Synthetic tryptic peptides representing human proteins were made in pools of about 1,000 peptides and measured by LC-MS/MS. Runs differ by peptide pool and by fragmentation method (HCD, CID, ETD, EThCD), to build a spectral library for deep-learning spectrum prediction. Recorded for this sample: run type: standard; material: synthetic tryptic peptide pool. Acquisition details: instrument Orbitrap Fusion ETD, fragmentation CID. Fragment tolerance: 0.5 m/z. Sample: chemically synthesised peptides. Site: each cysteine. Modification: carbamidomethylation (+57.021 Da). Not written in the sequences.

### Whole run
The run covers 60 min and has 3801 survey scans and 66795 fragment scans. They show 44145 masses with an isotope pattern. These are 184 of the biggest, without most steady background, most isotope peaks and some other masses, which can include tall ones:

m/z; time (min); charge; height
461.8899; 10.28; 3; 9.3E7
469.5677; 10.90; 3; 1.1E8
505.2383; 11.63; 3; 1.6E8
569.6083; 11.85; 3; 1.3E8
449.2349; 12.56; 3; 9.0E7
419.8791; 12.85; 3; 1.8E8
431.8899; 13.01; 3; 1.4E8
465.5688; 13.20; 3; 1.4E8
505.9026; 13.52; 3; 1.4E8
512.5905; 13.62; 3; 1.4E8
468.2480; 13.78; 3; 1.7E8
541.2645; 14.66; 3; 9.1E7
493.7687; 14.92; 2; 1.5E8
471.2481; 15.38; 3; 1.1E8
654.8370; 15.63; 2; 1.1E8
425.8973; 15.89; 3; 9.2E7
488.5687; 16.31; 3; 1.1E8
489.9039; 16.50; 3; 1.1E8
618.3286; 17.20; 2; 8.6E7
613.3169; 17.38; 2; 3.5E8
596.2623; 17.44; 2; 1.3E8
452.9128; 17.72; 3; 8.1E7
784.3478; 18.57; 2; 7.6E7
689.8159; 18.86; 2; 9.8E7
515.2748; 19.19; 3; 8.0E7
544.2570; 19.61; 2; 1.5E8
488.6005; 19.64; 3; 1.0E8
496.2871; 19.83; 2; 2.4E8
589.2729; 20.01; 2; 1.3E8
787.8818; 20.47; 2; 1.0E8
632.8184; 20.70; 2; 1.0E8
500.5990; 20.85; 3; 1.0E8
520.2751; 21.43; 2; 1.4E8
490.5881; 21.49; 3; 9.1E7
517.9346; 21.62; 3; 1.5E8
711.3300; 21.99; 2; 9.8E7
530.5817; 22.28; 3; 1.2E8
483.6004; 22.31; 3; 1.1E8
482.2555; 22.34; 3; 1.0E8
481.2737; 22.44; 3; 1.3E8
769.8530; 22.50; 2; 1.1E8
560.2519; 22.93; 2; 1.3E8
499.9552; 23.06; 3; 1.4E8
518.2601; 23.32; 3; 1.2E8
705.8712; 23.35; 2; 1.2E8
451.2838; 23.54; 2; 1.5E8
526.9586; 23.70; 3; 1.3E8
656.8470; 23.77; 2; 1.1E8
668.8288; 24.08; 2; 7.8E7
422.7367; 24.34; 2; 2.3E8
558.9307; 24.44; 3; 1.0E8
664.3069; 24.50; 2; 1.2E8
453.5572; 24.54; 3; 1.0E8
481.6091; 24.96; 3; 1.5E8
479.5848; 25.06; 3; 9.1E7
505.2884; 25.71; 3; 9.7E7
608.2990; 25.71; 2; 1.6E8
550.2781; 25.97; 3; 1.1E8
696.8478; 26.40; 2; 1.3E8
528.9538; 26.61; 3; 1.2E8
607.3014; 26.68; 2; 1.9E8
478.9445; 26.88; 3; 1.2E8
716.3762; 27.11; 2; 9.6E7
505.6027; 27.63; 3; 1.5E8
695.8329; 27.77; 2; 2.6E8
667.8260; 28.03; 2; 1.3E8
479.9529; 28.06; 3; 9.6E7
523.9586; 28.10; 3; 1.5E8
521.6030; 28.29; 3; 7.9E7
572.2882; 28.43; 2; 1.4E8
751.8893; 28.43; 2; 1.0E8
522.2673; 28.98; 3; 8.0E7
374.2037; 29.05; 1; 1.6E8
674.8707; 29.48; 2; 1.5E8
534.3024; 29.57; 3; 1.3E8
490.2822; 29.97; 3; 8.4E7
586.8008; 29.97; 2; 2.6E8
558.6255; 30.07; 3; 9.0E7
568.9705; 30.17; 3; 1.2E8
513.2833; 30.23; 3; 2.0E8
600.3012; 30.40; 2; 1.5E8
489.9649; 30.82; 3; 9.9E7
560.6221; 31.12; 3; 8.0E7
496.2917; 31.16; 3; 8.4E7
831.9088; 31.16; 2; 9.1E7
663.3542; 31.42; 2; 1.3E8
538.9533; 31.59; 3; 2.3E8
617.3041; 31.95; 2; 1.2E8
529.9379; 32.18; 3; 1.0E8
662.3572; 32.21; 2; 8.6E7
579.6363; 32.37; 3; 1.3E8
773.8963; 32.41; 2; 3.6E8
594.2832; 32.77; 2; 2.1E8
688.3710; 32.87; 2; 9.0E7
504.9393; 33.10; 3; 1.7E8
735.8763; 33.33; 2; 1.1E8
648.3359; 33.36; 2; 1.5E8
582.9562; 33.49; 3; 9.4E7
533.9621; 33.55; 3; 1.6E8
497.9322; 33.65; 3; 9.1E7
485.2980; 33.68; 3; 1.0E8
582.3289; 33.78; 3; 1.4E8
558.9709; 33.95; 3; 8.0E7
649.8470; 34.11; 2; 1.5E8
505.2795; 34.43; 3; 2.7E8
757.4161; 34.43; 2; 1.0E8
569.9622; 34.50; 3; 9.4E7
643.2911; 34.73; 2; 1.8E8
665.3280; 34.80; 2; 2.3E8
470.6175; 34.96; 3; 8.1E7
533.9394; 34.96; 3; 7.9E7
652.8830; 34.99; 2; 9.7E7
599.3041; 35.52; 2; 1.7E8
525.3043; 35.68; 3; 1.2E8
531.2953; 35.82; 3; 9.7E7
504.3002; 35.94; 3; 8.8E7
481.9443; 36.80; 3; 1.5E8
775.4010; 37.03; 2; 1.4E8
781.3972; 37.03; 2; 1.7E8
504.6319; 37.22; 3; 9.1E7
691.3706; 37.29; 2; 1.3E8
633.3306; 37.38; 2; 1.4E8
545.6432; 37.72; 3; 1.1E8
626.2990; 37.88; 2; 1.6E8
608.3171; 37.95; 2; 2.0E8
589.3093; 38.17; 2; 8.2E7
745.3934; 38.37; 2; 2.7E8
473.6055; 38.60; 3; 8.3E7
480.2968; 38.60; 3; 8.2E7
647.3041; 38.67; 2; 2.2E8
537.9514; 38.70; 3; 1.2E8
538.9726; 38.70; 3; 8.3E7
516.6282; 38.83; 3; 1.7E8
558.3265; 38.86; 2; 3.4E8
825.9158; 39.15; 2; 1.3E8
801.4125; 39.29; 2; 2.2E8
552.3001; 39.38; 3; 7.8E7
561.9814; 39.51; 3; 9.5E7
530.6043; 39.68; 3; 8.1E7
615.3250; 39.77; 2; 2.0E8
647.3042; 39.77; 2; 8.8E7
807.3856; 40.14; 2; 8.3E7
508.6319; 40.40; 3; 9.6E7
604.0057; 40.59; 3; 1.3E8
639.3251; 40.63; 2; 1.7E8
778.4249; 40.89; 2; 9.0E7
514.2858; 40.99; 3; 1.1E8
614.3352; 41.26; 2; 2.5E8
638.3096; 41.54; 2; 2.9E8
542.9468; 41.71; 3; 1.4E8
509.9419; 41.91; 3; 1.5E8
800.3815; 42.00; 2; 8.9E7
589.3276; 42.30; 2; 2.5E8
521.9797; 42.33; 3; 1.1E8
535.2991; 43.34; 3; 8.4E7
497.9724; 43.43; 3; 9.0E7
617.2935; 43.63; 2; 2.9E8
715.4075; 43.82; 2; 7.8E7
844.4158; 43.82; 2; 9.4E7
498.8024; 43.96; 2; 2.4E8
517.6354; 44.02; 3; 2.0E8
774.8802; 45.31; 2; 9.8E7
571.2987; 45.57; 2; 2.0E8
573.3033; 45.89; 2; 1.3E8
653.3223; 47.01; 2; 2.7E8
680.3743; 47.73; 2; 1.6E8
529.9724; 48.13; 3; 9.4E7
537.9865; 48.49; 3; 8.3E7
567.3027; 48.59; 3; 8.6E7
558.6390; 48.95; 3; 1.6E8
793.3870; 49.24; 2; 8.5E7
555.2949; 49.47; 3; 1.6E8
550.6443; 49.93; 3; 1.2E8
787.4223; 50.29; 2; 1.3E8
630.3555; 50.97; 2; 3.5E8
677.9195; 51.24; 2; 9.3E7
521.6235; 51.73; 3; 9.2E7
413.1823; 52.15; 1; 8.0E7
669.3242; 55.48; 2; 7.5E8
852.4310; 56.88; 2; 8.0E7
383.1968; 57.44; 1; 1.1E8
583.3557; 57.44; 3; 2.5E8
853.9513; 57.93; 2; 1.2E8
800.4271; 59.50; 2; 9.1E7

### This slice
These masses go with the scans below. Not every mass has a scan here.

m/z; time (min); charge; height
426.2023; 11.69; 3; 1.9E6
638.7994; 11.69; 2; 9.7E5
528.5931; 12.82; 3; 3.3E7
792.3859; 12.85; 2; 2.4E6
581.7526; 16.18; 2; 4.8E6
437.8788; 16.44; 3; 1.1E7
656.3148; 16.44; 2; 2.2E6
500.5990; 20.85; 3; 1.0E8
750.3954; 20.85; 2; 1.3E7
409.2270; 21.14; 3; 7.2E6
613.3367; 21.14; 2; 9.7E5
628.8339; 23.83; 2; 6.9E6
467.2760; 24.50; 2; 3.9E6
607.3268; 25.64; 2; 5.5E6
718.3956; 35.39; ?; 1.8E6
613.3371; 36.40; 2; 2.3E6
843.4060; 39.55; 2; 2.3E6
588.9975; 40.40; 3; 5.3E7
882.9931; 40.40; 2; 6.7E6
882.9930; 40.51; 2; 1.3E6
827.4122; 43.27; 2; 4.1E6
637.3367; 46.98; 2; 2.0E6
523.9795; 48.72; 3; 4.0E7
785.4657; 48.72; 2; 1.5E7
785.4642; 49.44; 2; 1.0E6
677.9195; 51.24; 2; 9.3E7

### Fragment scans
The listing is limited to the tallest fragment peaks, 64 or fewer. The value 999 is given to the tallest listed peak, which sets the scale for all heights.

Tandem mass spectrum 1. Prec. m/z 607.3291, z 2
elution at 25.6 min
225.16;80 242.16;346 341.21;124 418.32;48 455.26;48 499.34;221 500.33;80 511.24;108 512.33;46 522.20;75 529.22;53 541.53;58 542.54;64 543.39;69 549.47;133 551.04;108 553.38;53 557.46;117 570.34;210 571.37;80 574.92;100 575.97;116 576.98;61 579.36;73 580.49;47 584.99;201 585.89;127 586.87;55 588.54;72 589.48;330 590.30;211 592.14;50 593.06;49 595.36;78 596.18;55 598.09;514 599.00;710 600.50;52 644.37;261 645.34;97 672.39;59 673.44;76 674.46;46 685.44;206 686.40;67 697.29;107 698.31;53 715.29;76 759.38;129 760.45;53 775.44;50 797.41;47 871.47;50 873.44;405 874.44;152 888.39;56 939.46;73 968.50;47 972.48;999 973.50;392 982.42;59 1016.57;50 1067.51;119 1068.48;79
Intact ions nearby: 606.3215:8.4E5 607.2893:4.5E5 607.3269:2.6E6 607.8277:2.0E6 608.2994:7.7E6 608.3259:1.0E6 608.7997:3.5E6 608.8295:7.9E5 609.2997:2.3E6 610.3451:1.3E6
Peak labels: 225.16 is b2-NH3 | 242.16 is b2 | 341.21 is b3 | 418.32 is y4 | 455.26 is b4 | 529.22 is y5-H2O | 551.04 is y10^2+ | 570.34 is b5 | 571.37 is b5 isotope | 598.09 is precursor-H2O^2+ | 644.37 is y6 | 645.34 is y6 isotope | 759.38 is y7 | 760.45 is y7 isotope | 873.44 is y8 | 874.44 is y8 isotope | 968.50 is b9 | 972.48 is y9 | 973.50 is y9 isotope | 1067.51 is b10 | 1068.48 is b10 isotope
Best match: LQVNDPETAVK (prob. 90%)

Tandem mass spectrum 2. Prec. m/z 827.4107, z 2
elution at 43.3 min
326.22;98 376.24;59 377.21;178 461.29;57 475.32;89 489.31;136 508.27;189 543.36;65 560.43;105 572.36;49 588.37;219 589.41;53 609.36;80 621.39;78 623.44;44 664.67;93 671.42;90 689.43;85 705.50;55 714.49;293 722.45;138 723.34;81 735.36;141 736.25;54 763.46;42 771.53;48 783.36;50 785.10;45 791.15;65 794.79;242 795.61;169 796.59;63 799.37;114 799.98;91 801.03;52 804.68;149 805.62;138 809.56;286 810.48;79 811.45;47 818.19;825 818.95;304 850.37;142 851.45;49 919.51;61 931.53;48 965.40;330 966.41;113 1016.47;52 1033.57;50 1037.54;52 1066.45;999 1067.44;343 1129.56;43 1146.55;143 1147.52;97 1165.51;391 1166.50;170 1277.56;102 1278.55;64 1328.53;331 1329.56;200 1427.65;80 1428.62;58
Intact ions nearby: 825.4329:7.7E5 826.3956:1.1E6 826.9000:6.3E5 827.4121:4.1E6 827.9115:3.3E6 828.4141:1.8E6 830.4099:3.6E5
Peak labels: 326.22 is b3 | 377.21 is y3 | 461.29 is a4 | 489.31 is b4 | 508.27 is y4 | 560.43 is a5 | 588.37 is b5 | 589.41 is b5 isotope | 621.39 is y5 | 671.42 is b6-H2O | 689.43 is b6 | 714.49 is y12^2+ | 735.36 is y6 | 736.25 is y6 isotope | 818.19 is precursor-H2O^2+ | 850.37 is y7 | 851.45 is y7 isotope | 919.51 is b8 | 965.40 is y8 | 966.41 is y8 isotope | 1016.47 is b9-NH3 | 1033.57 is b9 | 1066.45 is y9 | 1067.44 is y9 isotope | 1129.56 is b10-NH3 | 1146.55 is b10 | 1165.51 is y10 | 1166.50 is y10 isotope | 1277.56 is b11 | 1278.55 is b11 isotope | 1328.53 is y11 | 1329.56 is y11 isotope | 1427.65 is y12 | 1428.62 is y12 isotope
Best match: LLVYVTDDNLMSDR (prob. 99%)

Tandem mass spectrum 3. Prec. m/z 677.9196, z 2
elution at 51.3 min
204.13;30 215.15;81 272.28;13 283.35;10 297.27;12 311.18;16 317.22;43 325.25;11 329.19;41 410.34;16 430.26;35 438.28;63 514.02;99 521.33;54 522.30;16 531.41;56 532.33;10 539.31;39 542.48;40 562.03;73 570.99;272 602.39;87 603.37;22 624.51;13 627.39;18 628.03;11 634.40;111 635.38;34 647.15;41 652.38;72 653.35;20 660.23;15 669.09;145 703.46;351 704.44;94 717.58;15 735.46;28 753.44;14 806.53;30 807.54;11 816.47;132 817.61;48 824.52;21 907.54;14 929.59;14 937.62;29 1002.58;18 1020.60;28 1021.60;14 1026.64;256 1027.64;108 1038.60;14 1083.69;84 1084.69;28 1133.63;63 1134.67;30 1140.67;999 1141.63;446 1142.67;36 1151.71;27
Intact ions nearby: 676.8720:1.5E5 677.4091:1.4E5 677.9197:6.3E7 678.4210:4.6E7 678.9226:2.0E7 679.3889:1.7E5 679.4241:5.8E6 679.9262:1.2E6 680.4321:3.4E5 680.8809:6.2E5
Peak labels: 204.13 is y2 | 215.15 is b2 | 311.18 is b4-H2O | 317.22 is y3 | 329.19 is b4 | 430.26 is y4 | 514.02 is y10^2+ | 521.33 is b6-H2O | 522.30 is b6-H2O isotope | 531.41 is y5 | 532.33 is y5 isotope | 539.31 is b6 | 542.48 is y11^2+ | 570.99 is y12^2+ | 602.39 is y6 | 603.37 is y6 isotope | 634.40 is b7-H2O | 635.38 is b7-H2O isotope | 652.38 is b7 | 653.35 is b7 isotope | 669.09 is precursor-H2O^2+ | 703.46 is y7 | 704.44 is y7 isotope | 735.46 is b8-H2O | 753.44 is b8 | 806.53 is b9-H2O | 807.54 is b9-H2O isotope | 816.47 is y8 | 817.61 is y8 isotope | 824.52 is b9 | 907.54 is b10-H2O | 1020.60 is b11-H2O | 1021.60 is b11-H2O isotope | 1026.64 is y10 | 1027.64 is y10 isotope | 1038.60 is b11 | 1083.69 is y11 | 1084.69 is y11 isotope | 1133.63 is b12-H2O | 1134.67 is b12-H2O isotope | 1140.67 is y12 | 1141.63 is y12 isotope | 1151.71 is b12
Best match: TIGGPLLTATLLGK (prob. 99%)

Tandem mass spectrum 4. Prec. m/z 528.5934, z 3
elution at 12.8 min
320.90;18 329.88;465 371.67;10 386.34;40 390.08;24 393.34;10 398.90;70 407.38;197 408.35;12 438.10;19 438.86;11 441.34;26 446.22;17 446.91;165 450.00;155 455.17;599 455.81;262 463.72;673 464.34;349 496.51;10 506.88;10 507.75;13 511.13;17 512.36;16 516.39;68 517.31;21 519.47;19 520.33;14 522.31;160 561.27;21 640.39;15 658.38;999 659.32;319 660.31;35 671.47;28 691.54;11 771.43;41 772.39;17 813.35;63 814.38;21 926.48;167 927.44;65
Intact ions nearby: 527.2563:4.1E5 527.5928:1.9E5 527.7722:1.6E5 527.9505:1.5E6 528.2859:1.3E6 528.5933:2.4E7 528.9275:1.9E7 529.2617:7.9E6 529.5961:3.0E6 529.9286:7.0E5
Peak labels: 329.88 is y6^2+ | 386.34 is y7^2+ | 407.38 is b7^2+ | 463.72 is b8^2+ | 561.27 is y5 | 658.38 is y6 | 659.32 is y6 isotope | 671.47 is y12^2+ | 771.43 is y7 | 772.39 is y7 isotope | 813.35 is b7 | 814.38 is b7 isotope | 926.48 is b8 | 927.44 is b8 isotope
Best match: NQDRNNALPSNNAR (prob. 90%)

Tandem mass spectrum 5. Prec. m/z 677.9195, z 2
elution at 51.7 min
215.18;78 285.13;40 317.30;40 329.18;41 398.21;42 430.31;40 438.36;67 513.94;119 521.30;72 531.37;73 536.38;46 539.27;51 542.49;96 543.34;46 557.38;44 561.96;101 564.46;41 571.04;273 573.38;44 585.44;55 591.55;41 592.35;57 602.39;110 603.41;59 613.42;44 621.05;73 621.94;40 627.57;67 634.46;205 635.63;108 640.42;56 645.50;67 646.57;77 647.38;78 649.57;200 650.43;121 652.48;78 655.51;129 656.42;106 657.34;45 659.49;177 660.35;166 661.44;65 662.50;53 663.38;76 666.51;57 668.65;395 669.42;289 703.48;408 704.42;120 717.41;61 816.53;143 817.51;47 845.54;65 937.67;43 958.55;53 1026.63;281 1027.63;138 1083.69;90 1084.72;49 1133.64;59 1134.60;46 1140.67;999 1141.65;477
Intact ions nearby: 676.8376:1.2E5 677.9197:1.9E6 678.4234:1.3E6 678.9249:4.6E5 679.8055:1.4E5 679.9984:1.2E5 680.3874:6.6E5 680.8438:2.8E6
The same precursor as scan 3 and at about the same time. Recurring here: scan 3's y7, y8, y10, y10^2+, y11, y11^2+, y12 and y12^2+.
Peak labels: 215.18 is b2 | 317.30 is y3 | 329.18 is b4 | 398.21 is a5 | 430.31 is y4 | 513.94 is y10^2+ | 521.30 is b6-H2O | 531.37 is y5 | 539.27 is b6 | 542.49 is y11^2+ | 561.96 is y12-H2O^2+ | 571.04 is y12^2+ | 585.44 is y6-NH3 | 602.39 is y6 | 627.57 is y13^2+ | 634.46 is b7-H2O | 635.63 is b7-H2O isotope | 652.48 is b7 | 668.65 is precursor-H2O^2+ | 703.48 is y7 | 704.42 is y7 isotope | 816.53 is y8 | 817.51 is y8 isotope | 1026.63 is y10 | 1027.63 is y10 isotope | 1083.69 is y11 | 1084.72 is y11 isotope | 1133.64 is b12-H2O | 1134.60 is b12-H2O isotope | 1140.67 is y12 | 1141.65 is y12 isotope
Best match: TIGGPLLTATLLGK (prob. 99%)

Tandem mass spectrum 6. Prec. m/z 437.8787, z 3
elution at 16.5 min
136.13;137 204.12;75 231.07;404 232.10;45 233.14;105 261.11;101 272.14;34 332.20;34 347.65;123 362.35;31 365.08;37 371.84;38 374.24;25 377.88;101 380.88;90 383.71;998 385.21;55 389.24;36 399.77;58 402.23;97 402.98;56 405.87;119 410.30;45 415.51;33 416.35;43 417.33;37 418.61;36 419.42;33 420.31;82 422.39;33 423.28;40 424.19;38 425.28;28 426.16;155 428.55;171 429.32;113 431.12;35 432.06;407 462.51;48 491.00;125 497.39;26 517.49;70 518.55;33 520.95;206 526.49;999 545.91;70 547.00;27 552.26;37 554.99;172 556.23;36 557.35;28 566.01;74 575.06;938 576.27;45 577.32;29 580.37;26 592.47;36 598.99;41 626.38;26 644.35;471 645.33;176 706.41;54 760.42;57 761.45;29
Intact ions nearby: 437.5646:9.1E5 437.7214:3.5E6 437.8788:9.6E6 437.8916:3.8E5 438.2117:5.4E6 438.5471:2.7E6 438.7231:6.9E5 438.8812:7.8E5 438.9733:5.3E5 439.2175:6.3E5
Peak labels: 136.13 is immonium Y | 204.12 is y2 | 231.07 is y4^2+ | 233.14 is a2 | 261.11 is b2 | 380.88 is y7^2+ | 383.71 is y11^3+ | 389.24 is b4 | 426.16 is b8^2+ | 432.06 is precursor-H2O^3+ | 491.00 is y9^2+ | 526.49 is y10^2+ | 552.26 is b5 | 554.99 is b10^2+ | 575.06 is y11^2+ | 760.42 is y7 | 761.45 is y7 isotope
Best match: YPAGYPSDKEGK (prob. 99%)

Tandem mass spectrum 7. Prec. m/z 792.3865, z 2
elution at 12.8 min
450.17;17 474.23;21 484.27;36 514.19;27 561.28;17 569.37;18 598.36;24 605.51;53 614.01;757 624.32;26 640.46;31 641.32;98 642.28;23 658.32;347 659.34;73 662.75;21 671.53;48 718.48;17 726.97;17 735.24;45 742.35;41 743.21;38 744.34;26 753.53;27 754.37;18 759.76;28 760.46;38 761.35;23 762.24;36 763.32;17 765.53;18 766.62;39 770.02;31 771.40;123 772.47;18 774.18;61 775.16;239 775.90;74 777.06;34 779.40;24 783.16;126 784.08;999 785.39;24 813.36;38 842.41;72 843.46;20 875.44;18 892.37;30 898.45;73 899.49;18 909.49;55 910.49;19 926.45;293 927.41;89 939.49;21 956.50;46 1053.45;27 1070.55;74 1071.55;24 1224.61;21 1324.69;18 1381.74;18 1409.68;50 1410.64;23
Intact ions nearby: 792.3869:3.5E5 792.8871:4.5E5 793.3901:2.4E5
Same neutral mass as scan 4, at another charge and at about the same time. Shared peaks include scan 4's b7, b8, y5, y6, y7 and y12^2+.
Peak labels: 474.23 is y4 | 514.19 is b4 | 561.28 is y5 | 614.01 is y11^2+ | 641.32 is y6-NH3 | 642.28 is y6-NH3 isotope | 658.32 is y6 | 659.34 is y6 isotope | 671.53 is y12^2+ | 742.35 is b6 | 771.40 is y7 | 772.47 is y7 isotope | 783.16 is precursor-H2O^2+ | 785.39 is a7 | 813.36 is b7 | 842.41 is y8 | 843.46 is y8 isotope | 898.45 is a8 | 909.49 is b8-NH3 | 910.49 is b8-NH3 isotope | 926.45 is b8 | 927.41 is b8 isotope | 939.49 is y9-NH3 | 956.50 is y9 | 1053.45 is y10-NH3 | 1070.55 is y10 | 1071.55 is y10 isotope | 1224.61 is b11 | 1409.68 is b13 | 1410.64 is b13 isotope
Best match: NQDRNNALPSNNAR (prob. 99%)

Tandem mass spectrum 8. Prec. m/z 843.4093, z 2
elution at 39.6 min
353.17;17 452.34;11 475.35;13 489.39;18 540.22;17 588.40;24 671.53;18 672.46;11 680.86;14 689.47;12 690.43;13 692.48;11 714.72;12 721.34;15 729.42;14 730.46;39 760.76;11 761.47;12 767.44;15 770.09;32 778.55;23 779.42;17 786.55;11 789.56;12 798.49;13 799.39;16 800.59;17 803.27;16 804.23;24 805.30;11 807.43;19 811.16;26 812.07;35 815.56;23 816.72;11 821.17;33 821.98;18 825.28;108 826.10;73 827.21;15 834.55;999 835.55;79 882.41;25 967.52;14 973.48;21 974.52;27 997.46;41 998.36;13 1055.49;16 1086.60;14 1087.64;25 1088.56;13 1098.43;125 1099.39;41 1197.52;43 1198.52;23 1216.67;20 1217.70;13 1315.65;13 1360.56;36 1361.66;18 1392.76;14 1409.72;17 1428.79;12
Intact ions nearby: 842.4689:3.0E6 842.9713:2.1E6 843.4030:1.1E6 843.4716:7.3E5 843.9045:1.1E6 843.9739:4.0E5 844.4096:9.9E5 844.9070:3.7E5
Compared with scan 2, this peptide measures about 32.00 Da heavier. Shared peaks include scan 2's b5. Shifted by that mass: scan 2's y7 to 882.41, y8 to 997.46, y9 to 1098.43, y10 to 1197.52, y11 to 1360.56.
Peak labels: 588.40 is b5 | 730.46 is y12^2+ | 834.55 is precursor-H2O^2+ | 882.41 is y7 | 997.46 is y8 | 998.36 is y8 isotope | 1098.43 is y9 | 1099.39 is y9 isotope | 1197.52 is y10 | 1198.52 is y10 isotope | 1360.56 is y11 | 1361.66 is y11 isotope
Best match: LLVYVTDDNLM[+31.9898]SDR (prob. 85%)

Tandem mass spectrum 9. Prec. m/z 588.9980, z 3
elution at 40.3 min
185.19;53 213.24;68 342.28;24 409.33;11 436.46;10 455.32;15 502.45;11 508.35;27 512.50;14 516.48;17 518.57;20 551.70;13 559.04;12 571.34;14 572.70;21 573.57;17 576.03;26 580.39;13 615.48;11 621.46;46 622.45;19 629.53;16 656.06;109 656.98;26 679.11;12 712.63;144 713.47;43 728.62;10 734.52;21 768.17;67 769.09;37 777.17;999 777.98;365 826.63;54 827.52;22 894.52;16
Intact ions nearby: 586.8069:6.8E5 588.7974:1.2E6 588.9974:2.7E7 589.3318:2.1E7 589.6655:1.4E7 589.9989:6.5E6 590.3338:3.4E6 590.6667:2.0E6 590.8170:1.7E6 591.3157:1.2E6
Peak labels: 185.19 is a2 | 213.24 is b2 | 342.28 is b3 | 508.35 is y4 | 572.70 is b9^2+ | 576.03 is y9^2+ | 621.46 is y5 | 622.45 is y5 isotope | 656.06 is y10^2+ | 712.63 is y11^2+ | 734.52 is y6 | 768.17 is y12-H2O^2+ | 777.17 is y12^2+ | 826.63 is y13^2+ | 894.52 is y7
Best match: LVELCKQCLLVVYK (prob. 99%)

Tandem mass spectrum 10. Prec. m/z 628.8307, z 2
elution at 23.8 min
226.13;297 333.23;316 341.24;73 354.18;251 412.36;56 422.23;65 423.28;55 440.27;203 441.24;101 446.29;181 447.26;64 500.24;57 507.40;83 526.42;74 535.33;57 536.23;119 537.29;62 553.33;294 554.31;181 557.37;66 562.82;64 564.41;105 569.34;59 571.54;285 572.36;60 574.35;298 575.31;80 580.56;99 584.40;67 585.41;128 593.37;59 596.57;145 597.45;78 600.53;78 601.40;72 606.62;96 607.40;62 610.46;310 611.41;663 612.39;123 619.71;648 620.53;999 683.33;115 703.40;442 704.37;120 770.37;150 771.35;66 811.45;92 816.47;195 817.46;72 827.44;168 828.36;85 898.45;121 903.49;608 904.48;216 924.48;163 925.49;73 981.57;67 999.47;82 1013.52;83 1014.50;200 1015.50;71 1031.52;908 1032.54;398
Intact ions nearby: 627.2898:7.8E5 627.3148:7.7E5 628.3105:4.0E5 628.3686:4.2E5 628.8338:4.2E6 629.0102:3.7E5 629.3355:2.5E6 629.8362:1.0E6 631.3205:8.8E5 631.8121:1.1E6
Peak labels: -
Best match: none found

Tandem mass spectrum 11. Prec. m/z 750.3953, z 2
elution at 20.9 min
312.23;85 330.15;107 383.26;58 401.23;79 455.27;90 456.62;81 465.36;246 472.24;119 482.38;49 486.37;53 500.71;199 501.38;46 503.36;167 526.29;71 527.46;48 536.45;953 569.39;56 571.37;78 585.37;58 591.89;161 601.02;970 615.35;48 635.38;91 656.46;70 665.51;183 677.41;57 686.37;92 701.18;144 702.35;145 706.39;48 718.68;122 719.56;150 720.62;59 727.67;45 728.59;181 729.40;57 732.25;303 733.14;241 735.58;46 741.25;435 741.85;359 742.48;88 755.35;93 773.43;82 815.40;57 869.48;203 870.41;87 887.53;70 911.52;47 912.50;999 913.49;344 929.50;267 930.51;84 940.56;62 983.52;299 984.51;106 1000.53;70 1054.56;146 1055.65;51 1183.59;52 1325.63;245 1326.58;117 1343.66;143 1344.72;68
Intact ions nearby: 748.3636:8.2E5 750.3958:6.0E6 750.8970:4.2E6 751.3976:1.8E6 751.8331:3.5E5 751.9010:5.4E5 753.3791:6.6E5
Peak labels: 401.23 is a4 | 465.36 is y8^2+ | 472.24 is a5 | 482.38 is b5-H2O | 486.37 is y4-NH3 | 503.36 is y4 | 536.45 is y10^2+ | 571.37 is b6 | 601.02 is y11^2+ | 615.35 is y5-NH3 | 656.46 is y12-H2O^2+ | 665.51 is y12^2+ | 701.18 is y13^2+ | 702.35 is y6-NH3 | 719.56 is y6 | 720.62 is y6 isotope | 741.25 is precursor-H2O^2+ | 815.40 is y7-NH3 | 911.52 is y8-H2O | 912.50 is y8-NH3 | 913.49 is y8-NH3 isotope | 929.50 is y8 | 930.51 is y8 isotope | 983.52 is y9-NH3 | 984.51 is y9-NH3 isotope | 1000.53 is y9 | 1054.56 is y10-NH3 | 1055.65 is y10-NH3 isotope | 1183.59 is y11-NH3 | 1325.63 is b13 | 1326.58 is b13 isotope
Best match: VAEEAAPLSETARR (prob. 99%)

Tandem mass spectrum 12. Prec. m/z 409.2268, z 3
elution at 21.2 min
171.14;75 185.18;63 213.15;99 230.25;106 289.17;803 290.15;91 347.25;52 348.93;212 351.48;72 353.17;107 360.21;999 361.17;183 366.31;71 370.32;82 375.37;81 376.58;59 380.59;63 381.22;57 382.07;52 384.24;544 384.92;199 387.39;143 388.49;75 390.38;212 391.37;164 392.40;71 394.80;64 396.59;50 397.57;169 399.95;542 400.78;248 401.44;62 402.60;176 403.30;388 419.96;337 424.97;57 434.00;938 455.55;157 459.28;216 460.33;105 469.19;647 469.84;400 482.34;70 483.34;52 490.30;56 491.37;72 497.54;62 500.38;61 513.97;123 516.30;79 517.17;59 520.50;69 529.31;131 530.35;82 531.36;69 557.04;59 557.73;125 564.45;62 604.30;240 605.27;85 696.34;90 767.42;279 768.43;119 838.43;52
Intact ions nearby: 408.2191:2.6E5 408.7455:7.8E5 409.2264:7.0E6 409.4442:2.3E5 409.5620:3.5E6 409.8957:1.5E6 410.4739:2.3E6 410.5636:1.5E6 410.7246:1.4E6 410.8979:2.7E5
Peak labels: 230.25 is y5^2+ | 289.17 is y3 | 348.93 is b6^2+ | 360.21 is y4 | 361.17 is y4 isotope | 375.37 is b7-H2O^2+ | 384.24 is b7^2+ | 403.30 is precursor-H2O^3+ | 434.00 is b8^2+ | 459.28 is y5 | 469.19 is b9^2+ | 696.34 is b6 | 767.42 is b7 | 768.43 is b7 isotope
Best match: PRELAEAVAGGR (prob. 99%)

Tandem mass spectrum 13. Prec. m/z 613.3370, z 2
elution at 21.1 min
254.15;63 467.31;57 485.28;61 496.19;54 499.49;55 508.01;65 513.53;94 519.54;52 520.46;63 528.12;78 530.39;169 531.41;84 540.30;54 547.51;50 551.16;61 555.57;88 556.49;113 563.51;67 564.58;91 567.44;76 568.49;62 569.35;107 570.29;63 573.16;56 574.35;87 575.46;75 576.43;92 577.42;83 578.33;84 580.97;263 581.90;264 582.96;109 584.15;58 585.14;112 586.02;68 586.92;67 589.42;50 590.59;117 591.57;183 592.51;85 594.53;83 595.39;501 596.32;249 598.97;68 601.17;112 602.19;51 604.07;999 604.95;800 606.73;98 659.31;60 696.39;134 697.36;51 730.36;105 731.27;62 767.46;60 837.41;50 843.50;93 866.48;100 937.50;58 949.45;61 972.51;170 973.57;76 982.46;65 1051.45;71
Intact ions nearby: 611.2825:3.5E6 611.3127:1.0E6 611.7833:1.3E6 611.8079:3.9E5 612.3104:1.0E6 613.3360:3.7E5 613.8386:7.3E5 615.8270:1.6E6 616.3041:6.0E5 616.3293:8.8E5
Peak labels: 254.15 is b2 | 496.19 is b4 | 530.39 is y6 | 567.44 is b5 | 604.07 is precursor-H2O^2+ | 659.31 is y7 | 696.39 is b6 | 697.36 is b6 isotope | 730.36 is y8 | 731.27 is y8 isotope | 767.46 is b7 | 843.50 is y9 | 866.48 is b8 | 937.50 is b9 | 972.51 is y10 | 973.57 is y10 isotope | 1051.45 is b11
Best match: PRELAEAVAGGR (prob. 99%)

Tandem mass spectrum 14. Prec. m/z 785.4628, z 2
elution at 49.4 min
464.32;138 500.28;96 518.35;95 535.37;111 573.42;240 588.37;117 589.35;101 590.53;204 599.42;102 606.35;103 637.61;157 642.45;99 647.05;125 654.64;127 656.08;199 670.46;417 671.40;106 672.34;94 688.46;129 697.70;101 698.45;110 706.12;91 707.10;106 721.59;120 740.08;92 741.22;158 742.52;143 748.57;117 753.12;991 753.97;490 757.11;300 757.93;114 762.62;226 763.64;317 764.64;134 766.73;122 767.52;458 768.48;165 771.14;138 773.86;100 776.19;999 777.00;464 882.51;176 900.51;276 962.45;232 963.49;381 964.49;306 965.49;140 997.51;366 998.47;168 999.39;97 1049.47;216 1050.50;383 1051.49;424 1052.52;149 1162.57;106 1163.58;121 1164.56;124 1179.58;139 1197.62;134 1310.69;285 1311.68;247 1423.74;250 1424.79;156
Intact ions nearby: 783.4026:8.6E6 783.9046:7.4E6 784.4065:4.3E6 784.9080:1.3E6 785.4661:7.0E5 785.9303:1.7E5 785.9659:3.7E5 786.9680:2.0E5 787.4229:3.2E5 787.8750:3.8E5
Peak labels: 573.42 is y5 | 642.45 is a6 | 670.46 is b6 | 688.46 is y6 | 698.45 is y12^2+ | 767.52 is b7 | 768.48 is b7 isotope | 776.19 is precursor-H2O^2+ | 882.51 is b8 | 900.51 is y8 | 997.51 is b9 | 998.47 is b9 isotope | 1179.58 is b11-H2O | 1197.62 is b11 | 1310.69 is b12 | 1311.68 is b12 isotope | 1423.74 is b13 | 1424.79 is b13 isotope
Best match: SSLRLIPDDLSLLK (prob. 99%)

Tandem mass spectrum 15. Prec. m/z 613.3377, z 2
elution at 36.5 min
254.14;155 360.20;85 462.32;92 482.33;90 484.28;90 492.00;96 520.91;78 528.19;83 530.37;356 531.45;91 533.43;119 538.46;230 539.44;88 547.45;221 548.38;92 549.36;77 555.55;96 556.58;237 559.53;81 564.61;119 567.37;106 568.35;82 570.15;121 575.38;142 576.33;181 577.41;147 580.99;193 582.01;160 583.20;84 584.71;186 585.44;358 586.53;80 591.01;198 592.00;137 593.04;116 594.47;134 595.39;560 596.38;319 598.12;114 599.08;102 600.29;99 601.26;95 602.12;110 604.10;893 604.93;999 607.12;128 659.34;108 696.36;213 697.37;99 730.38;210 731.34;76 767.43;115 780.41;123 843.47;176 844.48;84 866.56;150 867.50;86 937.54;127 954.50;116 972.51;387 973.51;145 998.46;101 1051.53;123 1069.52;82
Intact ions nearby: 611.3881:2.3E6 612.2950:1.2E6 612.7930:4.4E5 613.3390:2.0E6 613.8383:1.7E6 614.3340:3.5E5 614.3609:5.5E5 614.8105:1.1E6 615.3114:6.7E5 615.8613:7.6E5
Same precursor as scan 13, but 15 min later. The peaks in common include scan 13's b8, b9, b11, y6, y7, y8, y9 and y10.
Peak labels: 254.14 is b2 | 360.20 is y4 | 530.37 is y6 | 531.45 is y6 isotope | 567.37 is b5 | 604.10 is precursor-H2O^2+ | 659.34 is y7 | 696.36 is b6 | 697.37 is b6 isotope | 730.38 is y8 | 731.34 is y8 isotope | 767.43 is b7 | 843.47 is y9 | 844.48 is y9 isotope | 866.56 is b8 | 867.50 is b8 isotope | 937.54 is b9 | 954.50 is y10-H2O | 972.51 is y10 | 973.51 is y10 isotope | 1051.53 is b11
Best match: PRELAEAVAGGR (prob. 99%)

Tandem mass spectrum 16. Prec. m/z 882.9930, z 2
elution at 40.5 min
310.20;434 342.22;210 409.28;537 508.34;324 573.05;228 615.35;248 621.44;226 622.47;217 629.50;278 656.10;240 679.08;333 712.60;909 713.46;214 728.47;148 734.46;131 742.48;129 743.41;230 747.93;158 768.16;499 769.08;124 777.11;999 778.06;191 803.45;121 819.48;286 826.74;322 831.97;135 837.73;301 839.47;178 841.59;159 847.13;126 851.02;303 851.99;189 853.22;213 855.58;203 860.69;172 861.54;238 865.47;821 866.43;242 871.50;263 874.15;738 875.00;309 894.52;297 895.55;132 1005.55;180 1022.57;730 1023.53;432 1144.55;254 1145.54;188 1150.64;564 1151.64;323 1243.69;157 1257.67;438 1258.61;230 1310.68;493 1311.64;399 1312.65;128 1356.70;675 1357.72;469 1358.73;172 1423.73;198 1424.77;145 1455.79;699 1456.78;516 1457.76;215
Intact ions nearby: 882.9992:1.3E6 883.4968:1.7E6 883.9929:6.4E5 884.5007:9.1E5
Same neutral mass as scan 9, in a different charge state and at about the same time. Shared peaks include scan 9's y4, y5, y6, y7, y10^2+, y11^2+, y12^2+ and y13^2+.
Peak labels: 310.20 is y2 | 342.22 is b3 | 409.28 is y3 | 508.34 is y4 | 615.35 is b5 | 621.44 is y5 | 629.50 is b10^2+ | 656.10 is y10^2+ | 679.08 is b11^2+ | 712.60 is y11^2+ | 728.47 is b12^2+ | 734.46 is y6 | 743.41 is b6 | 777.11 is y12^2+ | 826.74 is y13^2+ | 871.50 is b7 | 874.15 is precursor-H2O^2+ | 894.52 is y7 | 895.55 is y7 isotope | 1005.55 is y8-NH3 | 1022.57 is y8 | 1023.53 is y8 isotope | 1144.55 is b9 | 1145.54 is b9 isotope | 1150.64 is y9 | 1151.64 is y9 isotope | 1257.67 is b10 | 1258.61 is b10 isotope | 1310.68 is y10 | 1311.64 is y10 isotope | 1356.70 is b11 | 1357.72 is b11 isotope | 1423.73 is y11 | 1424.77 is y11 isotope | 1455.79 is b12 | 1456.78 is b12 isotope
Best match: LVELCKQCLLVVYK (prob. 99%)

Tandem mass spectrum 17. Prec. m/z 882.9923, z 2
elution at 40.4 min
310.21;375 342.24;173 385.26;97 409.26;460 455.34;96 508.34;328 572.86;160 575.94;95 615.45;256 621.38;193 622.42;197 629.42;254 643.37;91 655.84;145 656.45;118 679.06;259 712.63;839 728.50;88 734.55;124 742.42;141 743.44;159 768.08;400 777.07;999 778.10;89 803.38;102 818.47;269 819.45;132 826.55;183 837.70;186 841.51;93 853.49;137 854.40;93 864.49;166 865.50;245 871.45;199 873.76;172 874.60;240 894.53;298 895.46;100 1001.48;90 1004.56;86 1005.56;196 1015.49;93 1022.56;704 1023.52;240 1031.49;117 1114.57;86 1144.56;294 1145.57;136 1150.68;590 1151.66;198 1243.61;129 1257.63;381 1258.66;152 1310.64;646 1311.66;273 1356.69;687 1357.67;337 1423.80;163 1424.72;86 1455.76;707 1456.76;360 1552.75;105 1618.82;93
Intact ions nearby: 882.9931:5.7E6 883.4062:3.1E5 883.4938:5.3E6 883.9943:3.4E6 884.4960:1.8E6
The same precursor as scan 16 and at about the same time. Shared peaks include scan 16's y8, y9, y10, y10^2+, y11, y11^2+, y12^2+ and y13^2+.
Peak labels: 310.21 is y2 | 342.24 is b3 | 409.26 is y3 | 455.34 is b4 | 508.34 is y4 | 572.86 is b9^2+ | 575.94 is y9^2+ | 615.45 is b5 | 621.38 is y5 | 629.42 is b10^2+ | 655.84 is y10^2+ | 679.06 is b11^2+ | 712.63 is y11^2+ | 728.50 is b12^2+ | 734.55 is y6 | 743.44 is b6 | 768.08 is y12-H2O^2+ | 777.07 is y12^2+ | 826.55 is y13^2+ | 853.49 is b7-H2O | 871.45 is b7 | 894.53 is y7 | 895.46 is y7 isotope | 1004.56 is y8-H2O | 1005.56 is y8-NH3 | 1022.56 is y8 | 1023.52 is y8 isotope | 1031.49 is b8 | 1144.56 is b9 | 1145.57 is b9 isotope | 1150.68 is y9 | 1151.66 is y9 isotope | 1257.63 is b10 | 1258.66 is b10 isotope | 1310.64 is y10 | 1311.66 is y10 isotope | 1356.69 is b11 | 1357.67 is b11 isotope | 1423.80 is y11 | 1424.72 is y11 isotope | 1455.76 is b12 | 1456.76 is b12 isotope | 1552.75 is y12 | 1618.82 is b13
Best match: LVELCKQCLLVVYK (prob. 99%)

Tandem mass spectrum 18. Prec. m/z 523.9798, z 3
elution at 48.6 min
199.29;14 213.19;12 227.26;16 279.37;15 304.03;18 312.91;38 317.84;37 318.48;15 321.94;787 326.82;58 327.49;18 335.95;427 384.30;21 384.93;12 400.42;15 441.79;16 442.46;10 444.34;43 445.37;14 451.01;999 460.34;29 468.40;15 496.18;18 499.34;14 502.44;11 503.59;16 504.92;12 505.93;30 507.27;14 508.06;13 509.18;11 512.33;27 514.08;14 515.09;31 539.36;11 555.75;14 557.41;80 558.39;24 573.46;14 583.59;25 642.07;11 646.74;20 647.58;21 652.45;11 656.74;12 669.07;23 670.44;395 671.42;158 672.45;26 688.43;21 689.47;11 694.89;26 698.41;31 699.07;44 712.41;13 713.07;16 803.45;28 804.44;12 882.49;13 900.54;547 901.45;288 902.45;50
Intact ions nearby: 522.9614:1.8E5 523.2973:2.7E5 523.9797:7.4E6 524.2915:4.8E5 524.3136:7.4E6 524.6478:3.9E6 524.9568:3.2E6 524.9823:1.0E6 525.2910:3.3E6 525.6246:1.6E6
The same neutral mass as scan 14, at another charge. Shared peaks include that scan's b6, y6, y8 and y12^2+.
Peak labels: 335.95 is b6^2+ | 384.30 is b7^2+ | 444.34 is b4 | 445.37 is b4 isotope | 451.01 is y8^2+ | 460.34 is y4 | 557.41 is b5 | 558.39 is b5 isotope | 670.44 is b6 | 688.43 is y6 | 689.47 is y6 isotope | 698.41 is y12^2+ | 803.45 is y7 | 804.44 is y7 isotope | 900.54 is y8 | 901.45 is y8 isotope
Best match: SSLRLIPDDLSLLK (prob. 99%)

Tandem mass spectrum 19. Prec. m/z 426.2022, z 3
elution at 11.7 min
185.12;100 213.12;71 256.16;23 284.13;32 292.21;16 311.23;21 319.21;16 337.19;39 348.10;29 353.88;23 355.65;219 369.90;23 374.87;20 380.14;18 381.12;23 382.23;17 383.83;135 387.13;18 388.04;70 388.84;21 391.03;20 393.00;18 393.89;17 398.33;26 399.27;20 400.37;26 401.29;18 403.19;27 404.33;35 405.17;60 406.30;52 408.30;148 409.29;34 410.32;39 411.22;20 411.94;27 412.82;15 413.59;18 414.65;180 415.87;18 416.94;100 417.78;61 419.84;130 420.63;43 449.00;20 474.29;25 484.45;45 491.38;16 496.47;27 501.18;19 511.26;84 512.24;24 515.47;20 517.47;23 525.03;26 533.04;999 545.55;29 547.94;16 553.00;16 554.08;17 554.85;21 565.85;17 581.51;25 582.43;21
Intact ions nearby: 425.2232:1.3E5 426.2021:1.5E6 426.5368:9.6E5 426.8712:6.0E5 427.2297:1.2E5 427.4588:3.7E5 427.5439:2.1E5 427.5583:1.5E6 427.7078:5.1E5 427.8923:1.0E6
Peak labels: 185.12 is a2 | 213.12 is b2 | 355.65 is y10^3+ | 381.12 is b4 | 383.83 is b8^2+ | 511.26 is y4 | 512.24 is y4 isotope | 533.04 is y10^2+
Best match: DPPASRAAPEEH (prob. 99%)

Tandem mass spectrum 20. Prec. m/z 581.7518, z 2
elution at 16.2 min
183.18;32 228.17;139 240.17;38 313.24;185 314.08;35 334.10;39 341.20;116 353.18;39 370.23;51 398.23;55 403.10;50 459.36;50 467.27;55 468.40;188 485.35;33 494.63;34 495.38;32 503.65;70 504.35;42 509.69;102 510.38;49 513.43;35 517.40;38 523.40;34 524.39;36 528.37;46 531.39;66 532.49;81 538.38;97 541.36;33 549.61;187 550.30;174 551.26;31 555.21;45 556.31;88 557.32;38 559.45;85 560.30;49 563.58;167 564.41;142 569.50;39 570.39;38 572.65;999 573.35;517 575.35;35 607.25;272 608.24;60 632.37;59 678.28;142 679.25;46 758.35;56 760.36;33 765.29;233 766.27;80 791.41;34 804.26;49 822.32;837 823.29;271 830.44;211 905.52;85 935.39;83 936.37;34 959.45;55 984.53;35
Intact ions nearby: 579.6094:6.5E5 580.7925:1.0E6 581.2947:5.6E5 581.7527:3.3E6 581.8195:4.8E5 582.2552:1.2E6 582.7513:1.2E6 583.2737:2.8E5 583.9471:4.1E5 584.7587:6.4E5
Peak labels: 228.17 is b3 | 313.24 is a4 | 341.20 is b4 | 370.23 is a5 | 398.23 is b5 | 403.10 is y3 | 467.27 is b6-H2O | 468.40 is y9^2+ | 485.35 is b6 | 528.37 is a7 | 532.49 is y11^2+ | 538.38 is b7-H2O | 550.30 is y4 | 551.26 is y4 isotope | 556.31 is b7 | 557.32 is b7 isotope | 572.65 is precursor-H2O^2+ | 607.25 is y5 | 608.24 is y5 isotope | 678.28 is y6 | 679.25 is y6 isotope | 760.36 is b9 | 765.29 is y7 | 766.27 is y7 isotope | 804.26 is y8-H2O | 822.32 is y8 | 823.29 is y8 isotope | 935.39 is y9 | 936.37 is y9 isotope | 984.53 is b11
Best match: VGAIGSAGM[+15.9949]SHC (prob. 99%)

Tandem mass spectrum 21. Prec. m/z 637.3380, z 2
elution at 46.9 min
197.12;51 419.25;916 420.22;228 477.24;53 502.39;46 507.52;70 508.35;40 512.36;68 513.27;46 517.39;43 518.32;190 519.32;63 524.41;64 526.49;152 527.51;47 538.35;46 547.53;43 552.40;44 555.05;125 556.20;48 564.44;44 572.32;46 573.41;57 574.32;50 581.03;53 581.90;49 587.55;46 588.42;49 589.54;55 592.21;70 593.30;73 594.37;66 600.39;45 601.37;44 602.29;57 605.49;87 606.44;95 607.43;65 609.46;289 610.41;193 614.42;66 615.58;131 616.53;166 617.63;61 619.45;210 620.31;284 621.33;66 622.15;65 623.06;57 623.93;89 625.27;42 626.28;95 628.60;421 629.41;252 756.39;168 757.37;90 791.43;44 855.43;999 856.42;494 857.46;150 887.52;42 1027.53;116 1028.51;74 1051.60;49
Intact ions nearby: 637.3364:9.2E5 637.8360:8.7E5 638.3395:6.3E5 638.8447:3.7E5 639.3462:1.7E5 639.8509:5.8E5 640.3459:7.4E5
Peak labels: 419.25 is y4 | 420.22 is y4 isotope | 518.32 is y5 | 519.32 is y5 isotope | 526.49 is b9^2+ | 555.05 is b10^2+ | 592.21 is b5-NH3 | 609.46 is b5 | 628.60 is precursor-H2O^2+ | 756.39 is b6 | 757.37 is b6 isotope | 855.43 is b7 | 856.42 is b7 isotope | 1027.53 is y9 | 1028.51 is y9 isotope | 1051.60 is b9
Best match: VFKM[+15.9949]SFVPVGF (prob. 99%)

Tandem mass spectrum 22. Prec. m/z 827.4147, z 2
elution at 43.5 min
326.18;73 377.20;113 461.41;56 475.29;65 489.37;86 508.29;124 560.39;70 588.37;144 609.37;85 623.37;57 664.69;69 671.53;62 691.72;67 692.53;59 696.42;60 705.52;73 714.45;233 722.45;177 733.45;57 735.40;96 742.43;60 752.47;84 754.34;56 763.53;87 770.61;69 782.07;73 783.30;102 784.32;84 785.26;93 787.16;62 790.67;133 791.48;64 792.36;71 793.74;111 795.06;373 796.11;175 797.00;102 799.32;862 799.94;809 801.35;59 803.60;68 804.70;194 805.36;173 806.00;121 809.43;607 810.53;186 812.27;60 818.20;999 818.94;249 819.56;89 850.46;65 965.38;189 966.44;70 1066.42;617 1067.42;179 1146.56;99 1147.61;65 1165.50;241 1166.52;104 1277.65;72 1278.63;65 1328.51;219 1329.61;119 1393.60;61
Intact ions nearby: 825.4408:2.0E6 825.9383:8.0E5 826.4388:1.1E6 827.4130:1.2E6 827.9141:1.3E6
The same precursor as scan 2 and at about the same time. The peaks in common include scan 2's y4, y6, y7, y8, y9, y10, y11 and y12^2+.
Peak labels: 326.18 is b3 | 377.20 is y3 | 461.41 is a4 | 489.37 is b4 | 508.29 is y4 | 560.39 is a5 | 588.37 is b5 | 664.69 is y11^2+ | 671.53 is b6-H2O | 714.45 is y12^2+ | 735.40 is y6 | 818.20 is precursor-H2O^2+ | 850.46 is y7 | 965.38 is y8 | 966.44 is y8 isotope | 1066.42 is y9 | 1067.42 is y9 isotope | 1146.56 is b10 | 1165.50 is y10 | 1166.52 is y10 isotope | 1277.65 is b11 | 1278.63 is b11 isotope | 1328.51 is y11 | 1329.61 is y11 isotope
Best match: LLVYVTDDNLMSDR (prob. 99%)

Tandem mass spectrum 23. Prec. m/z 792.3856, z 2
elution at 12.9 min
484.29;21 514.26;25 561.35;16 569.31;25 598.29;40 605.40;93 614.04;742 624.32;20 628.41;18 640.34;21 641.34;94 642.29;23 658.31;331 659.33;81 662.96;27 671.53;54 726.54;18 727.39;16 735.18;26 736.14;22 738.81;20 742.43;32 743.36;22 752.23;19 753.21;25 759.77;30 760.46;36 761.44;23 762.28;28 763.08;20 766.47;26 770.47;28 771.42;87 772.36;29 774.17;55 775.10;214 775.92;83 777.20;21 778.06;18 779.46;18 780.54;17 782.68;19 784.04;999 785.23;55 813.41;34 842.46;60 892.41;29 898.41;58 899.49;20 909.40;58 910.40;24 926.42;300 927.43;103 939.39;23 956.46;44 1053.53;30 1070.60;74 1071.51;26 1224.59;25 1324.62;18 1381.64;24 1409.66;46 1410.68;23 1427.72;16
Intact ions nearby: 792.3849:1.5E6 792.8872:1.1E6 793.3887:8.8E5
Same neutral mass as scan 4, in a different charge state and at about the same time. Shared peaks include scan 4's b7, b8, y5, y6, y7 and y12^2+.
Peak labels: 514.26 is b4 | 561.35 is y5 | 614.04 is y11^2+ | 640.34 is y6-H2O | 641.34 is y6-NH3 | 642.29 is y6-NH3 isotope | 658.31 is y6 | 659.33 is y6 isotope | 671.53 is y12^2+ | 742.43 is b6 | 771.42 is y7 | 772.36 is y7 isotope | 813.41 is b7 | 842.46 is y8 | 909.40 is b8-NH3 | 910.40 is b8-NH3 isotope | 926.42 is b8 | 927.43 is b8 isotope | 939.39 is y9-NH3 | 956.46 is y9 | 1053.53 is y10-NH3 | 1070.60 is y10 | 1071.51 is y10 isotope | 1224.59 is b11 | 1381.64 is a13 | 1409.66 is b13 | 1410.68 is b13 isotope
Best match: NQDRNNALPSNNAR (prob. 99%)

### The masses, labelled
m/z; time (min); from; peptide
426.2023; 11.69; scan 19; DPPASRAAPEEH
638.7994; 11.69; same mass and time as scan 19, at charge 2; DPPASRAAPEEH
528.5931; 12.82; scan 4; NQDRNNALPSNNAR
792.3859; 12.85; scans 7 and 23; NQDRNNALPSNNAR
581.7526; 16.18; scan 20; VGAIGSAGM[+15.9949]SHC
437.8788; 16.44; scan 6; YPAGYPSDKEGK
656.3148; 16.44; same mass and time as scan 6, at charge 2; YPAGYPSDKEGK
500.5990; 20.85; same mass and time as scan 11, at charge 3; VAEEAAPLSETARR
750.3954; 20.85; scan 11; VAEEAAPLSETARR
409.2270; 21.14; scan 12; PRELAEAVAGGR
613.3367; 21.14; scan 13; PRELAEAVAGGR
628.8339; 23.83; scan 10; not assigned
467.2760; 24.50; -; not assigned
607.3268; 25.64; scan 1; LQVNDPETAVK
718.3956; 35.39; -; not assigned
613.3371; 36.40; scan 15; PRELAEAVAGGR
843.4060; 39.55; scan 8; LLVYVTDDNLM[+31.9898]SDR
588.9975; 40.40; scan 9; LVELCKQCLLVVYK
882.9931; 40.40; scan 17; LVELCKQCLLVVYK
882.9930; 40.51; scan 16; LVELCKQCLLVVYK
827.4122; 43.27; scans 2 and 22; LLVYVTDDNLMSDR
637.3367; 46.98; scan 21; VFKM[+15.9949]SFVPVGF
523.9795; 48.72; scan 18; SSLRLIPDDLSLLK
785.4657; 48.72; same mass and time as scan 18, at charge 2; SSLRLIPDDLSLLK
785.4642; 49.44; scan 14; SSLRLIPDDLSLLK
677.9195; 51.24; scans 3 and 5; TIGGPLLTATLLGK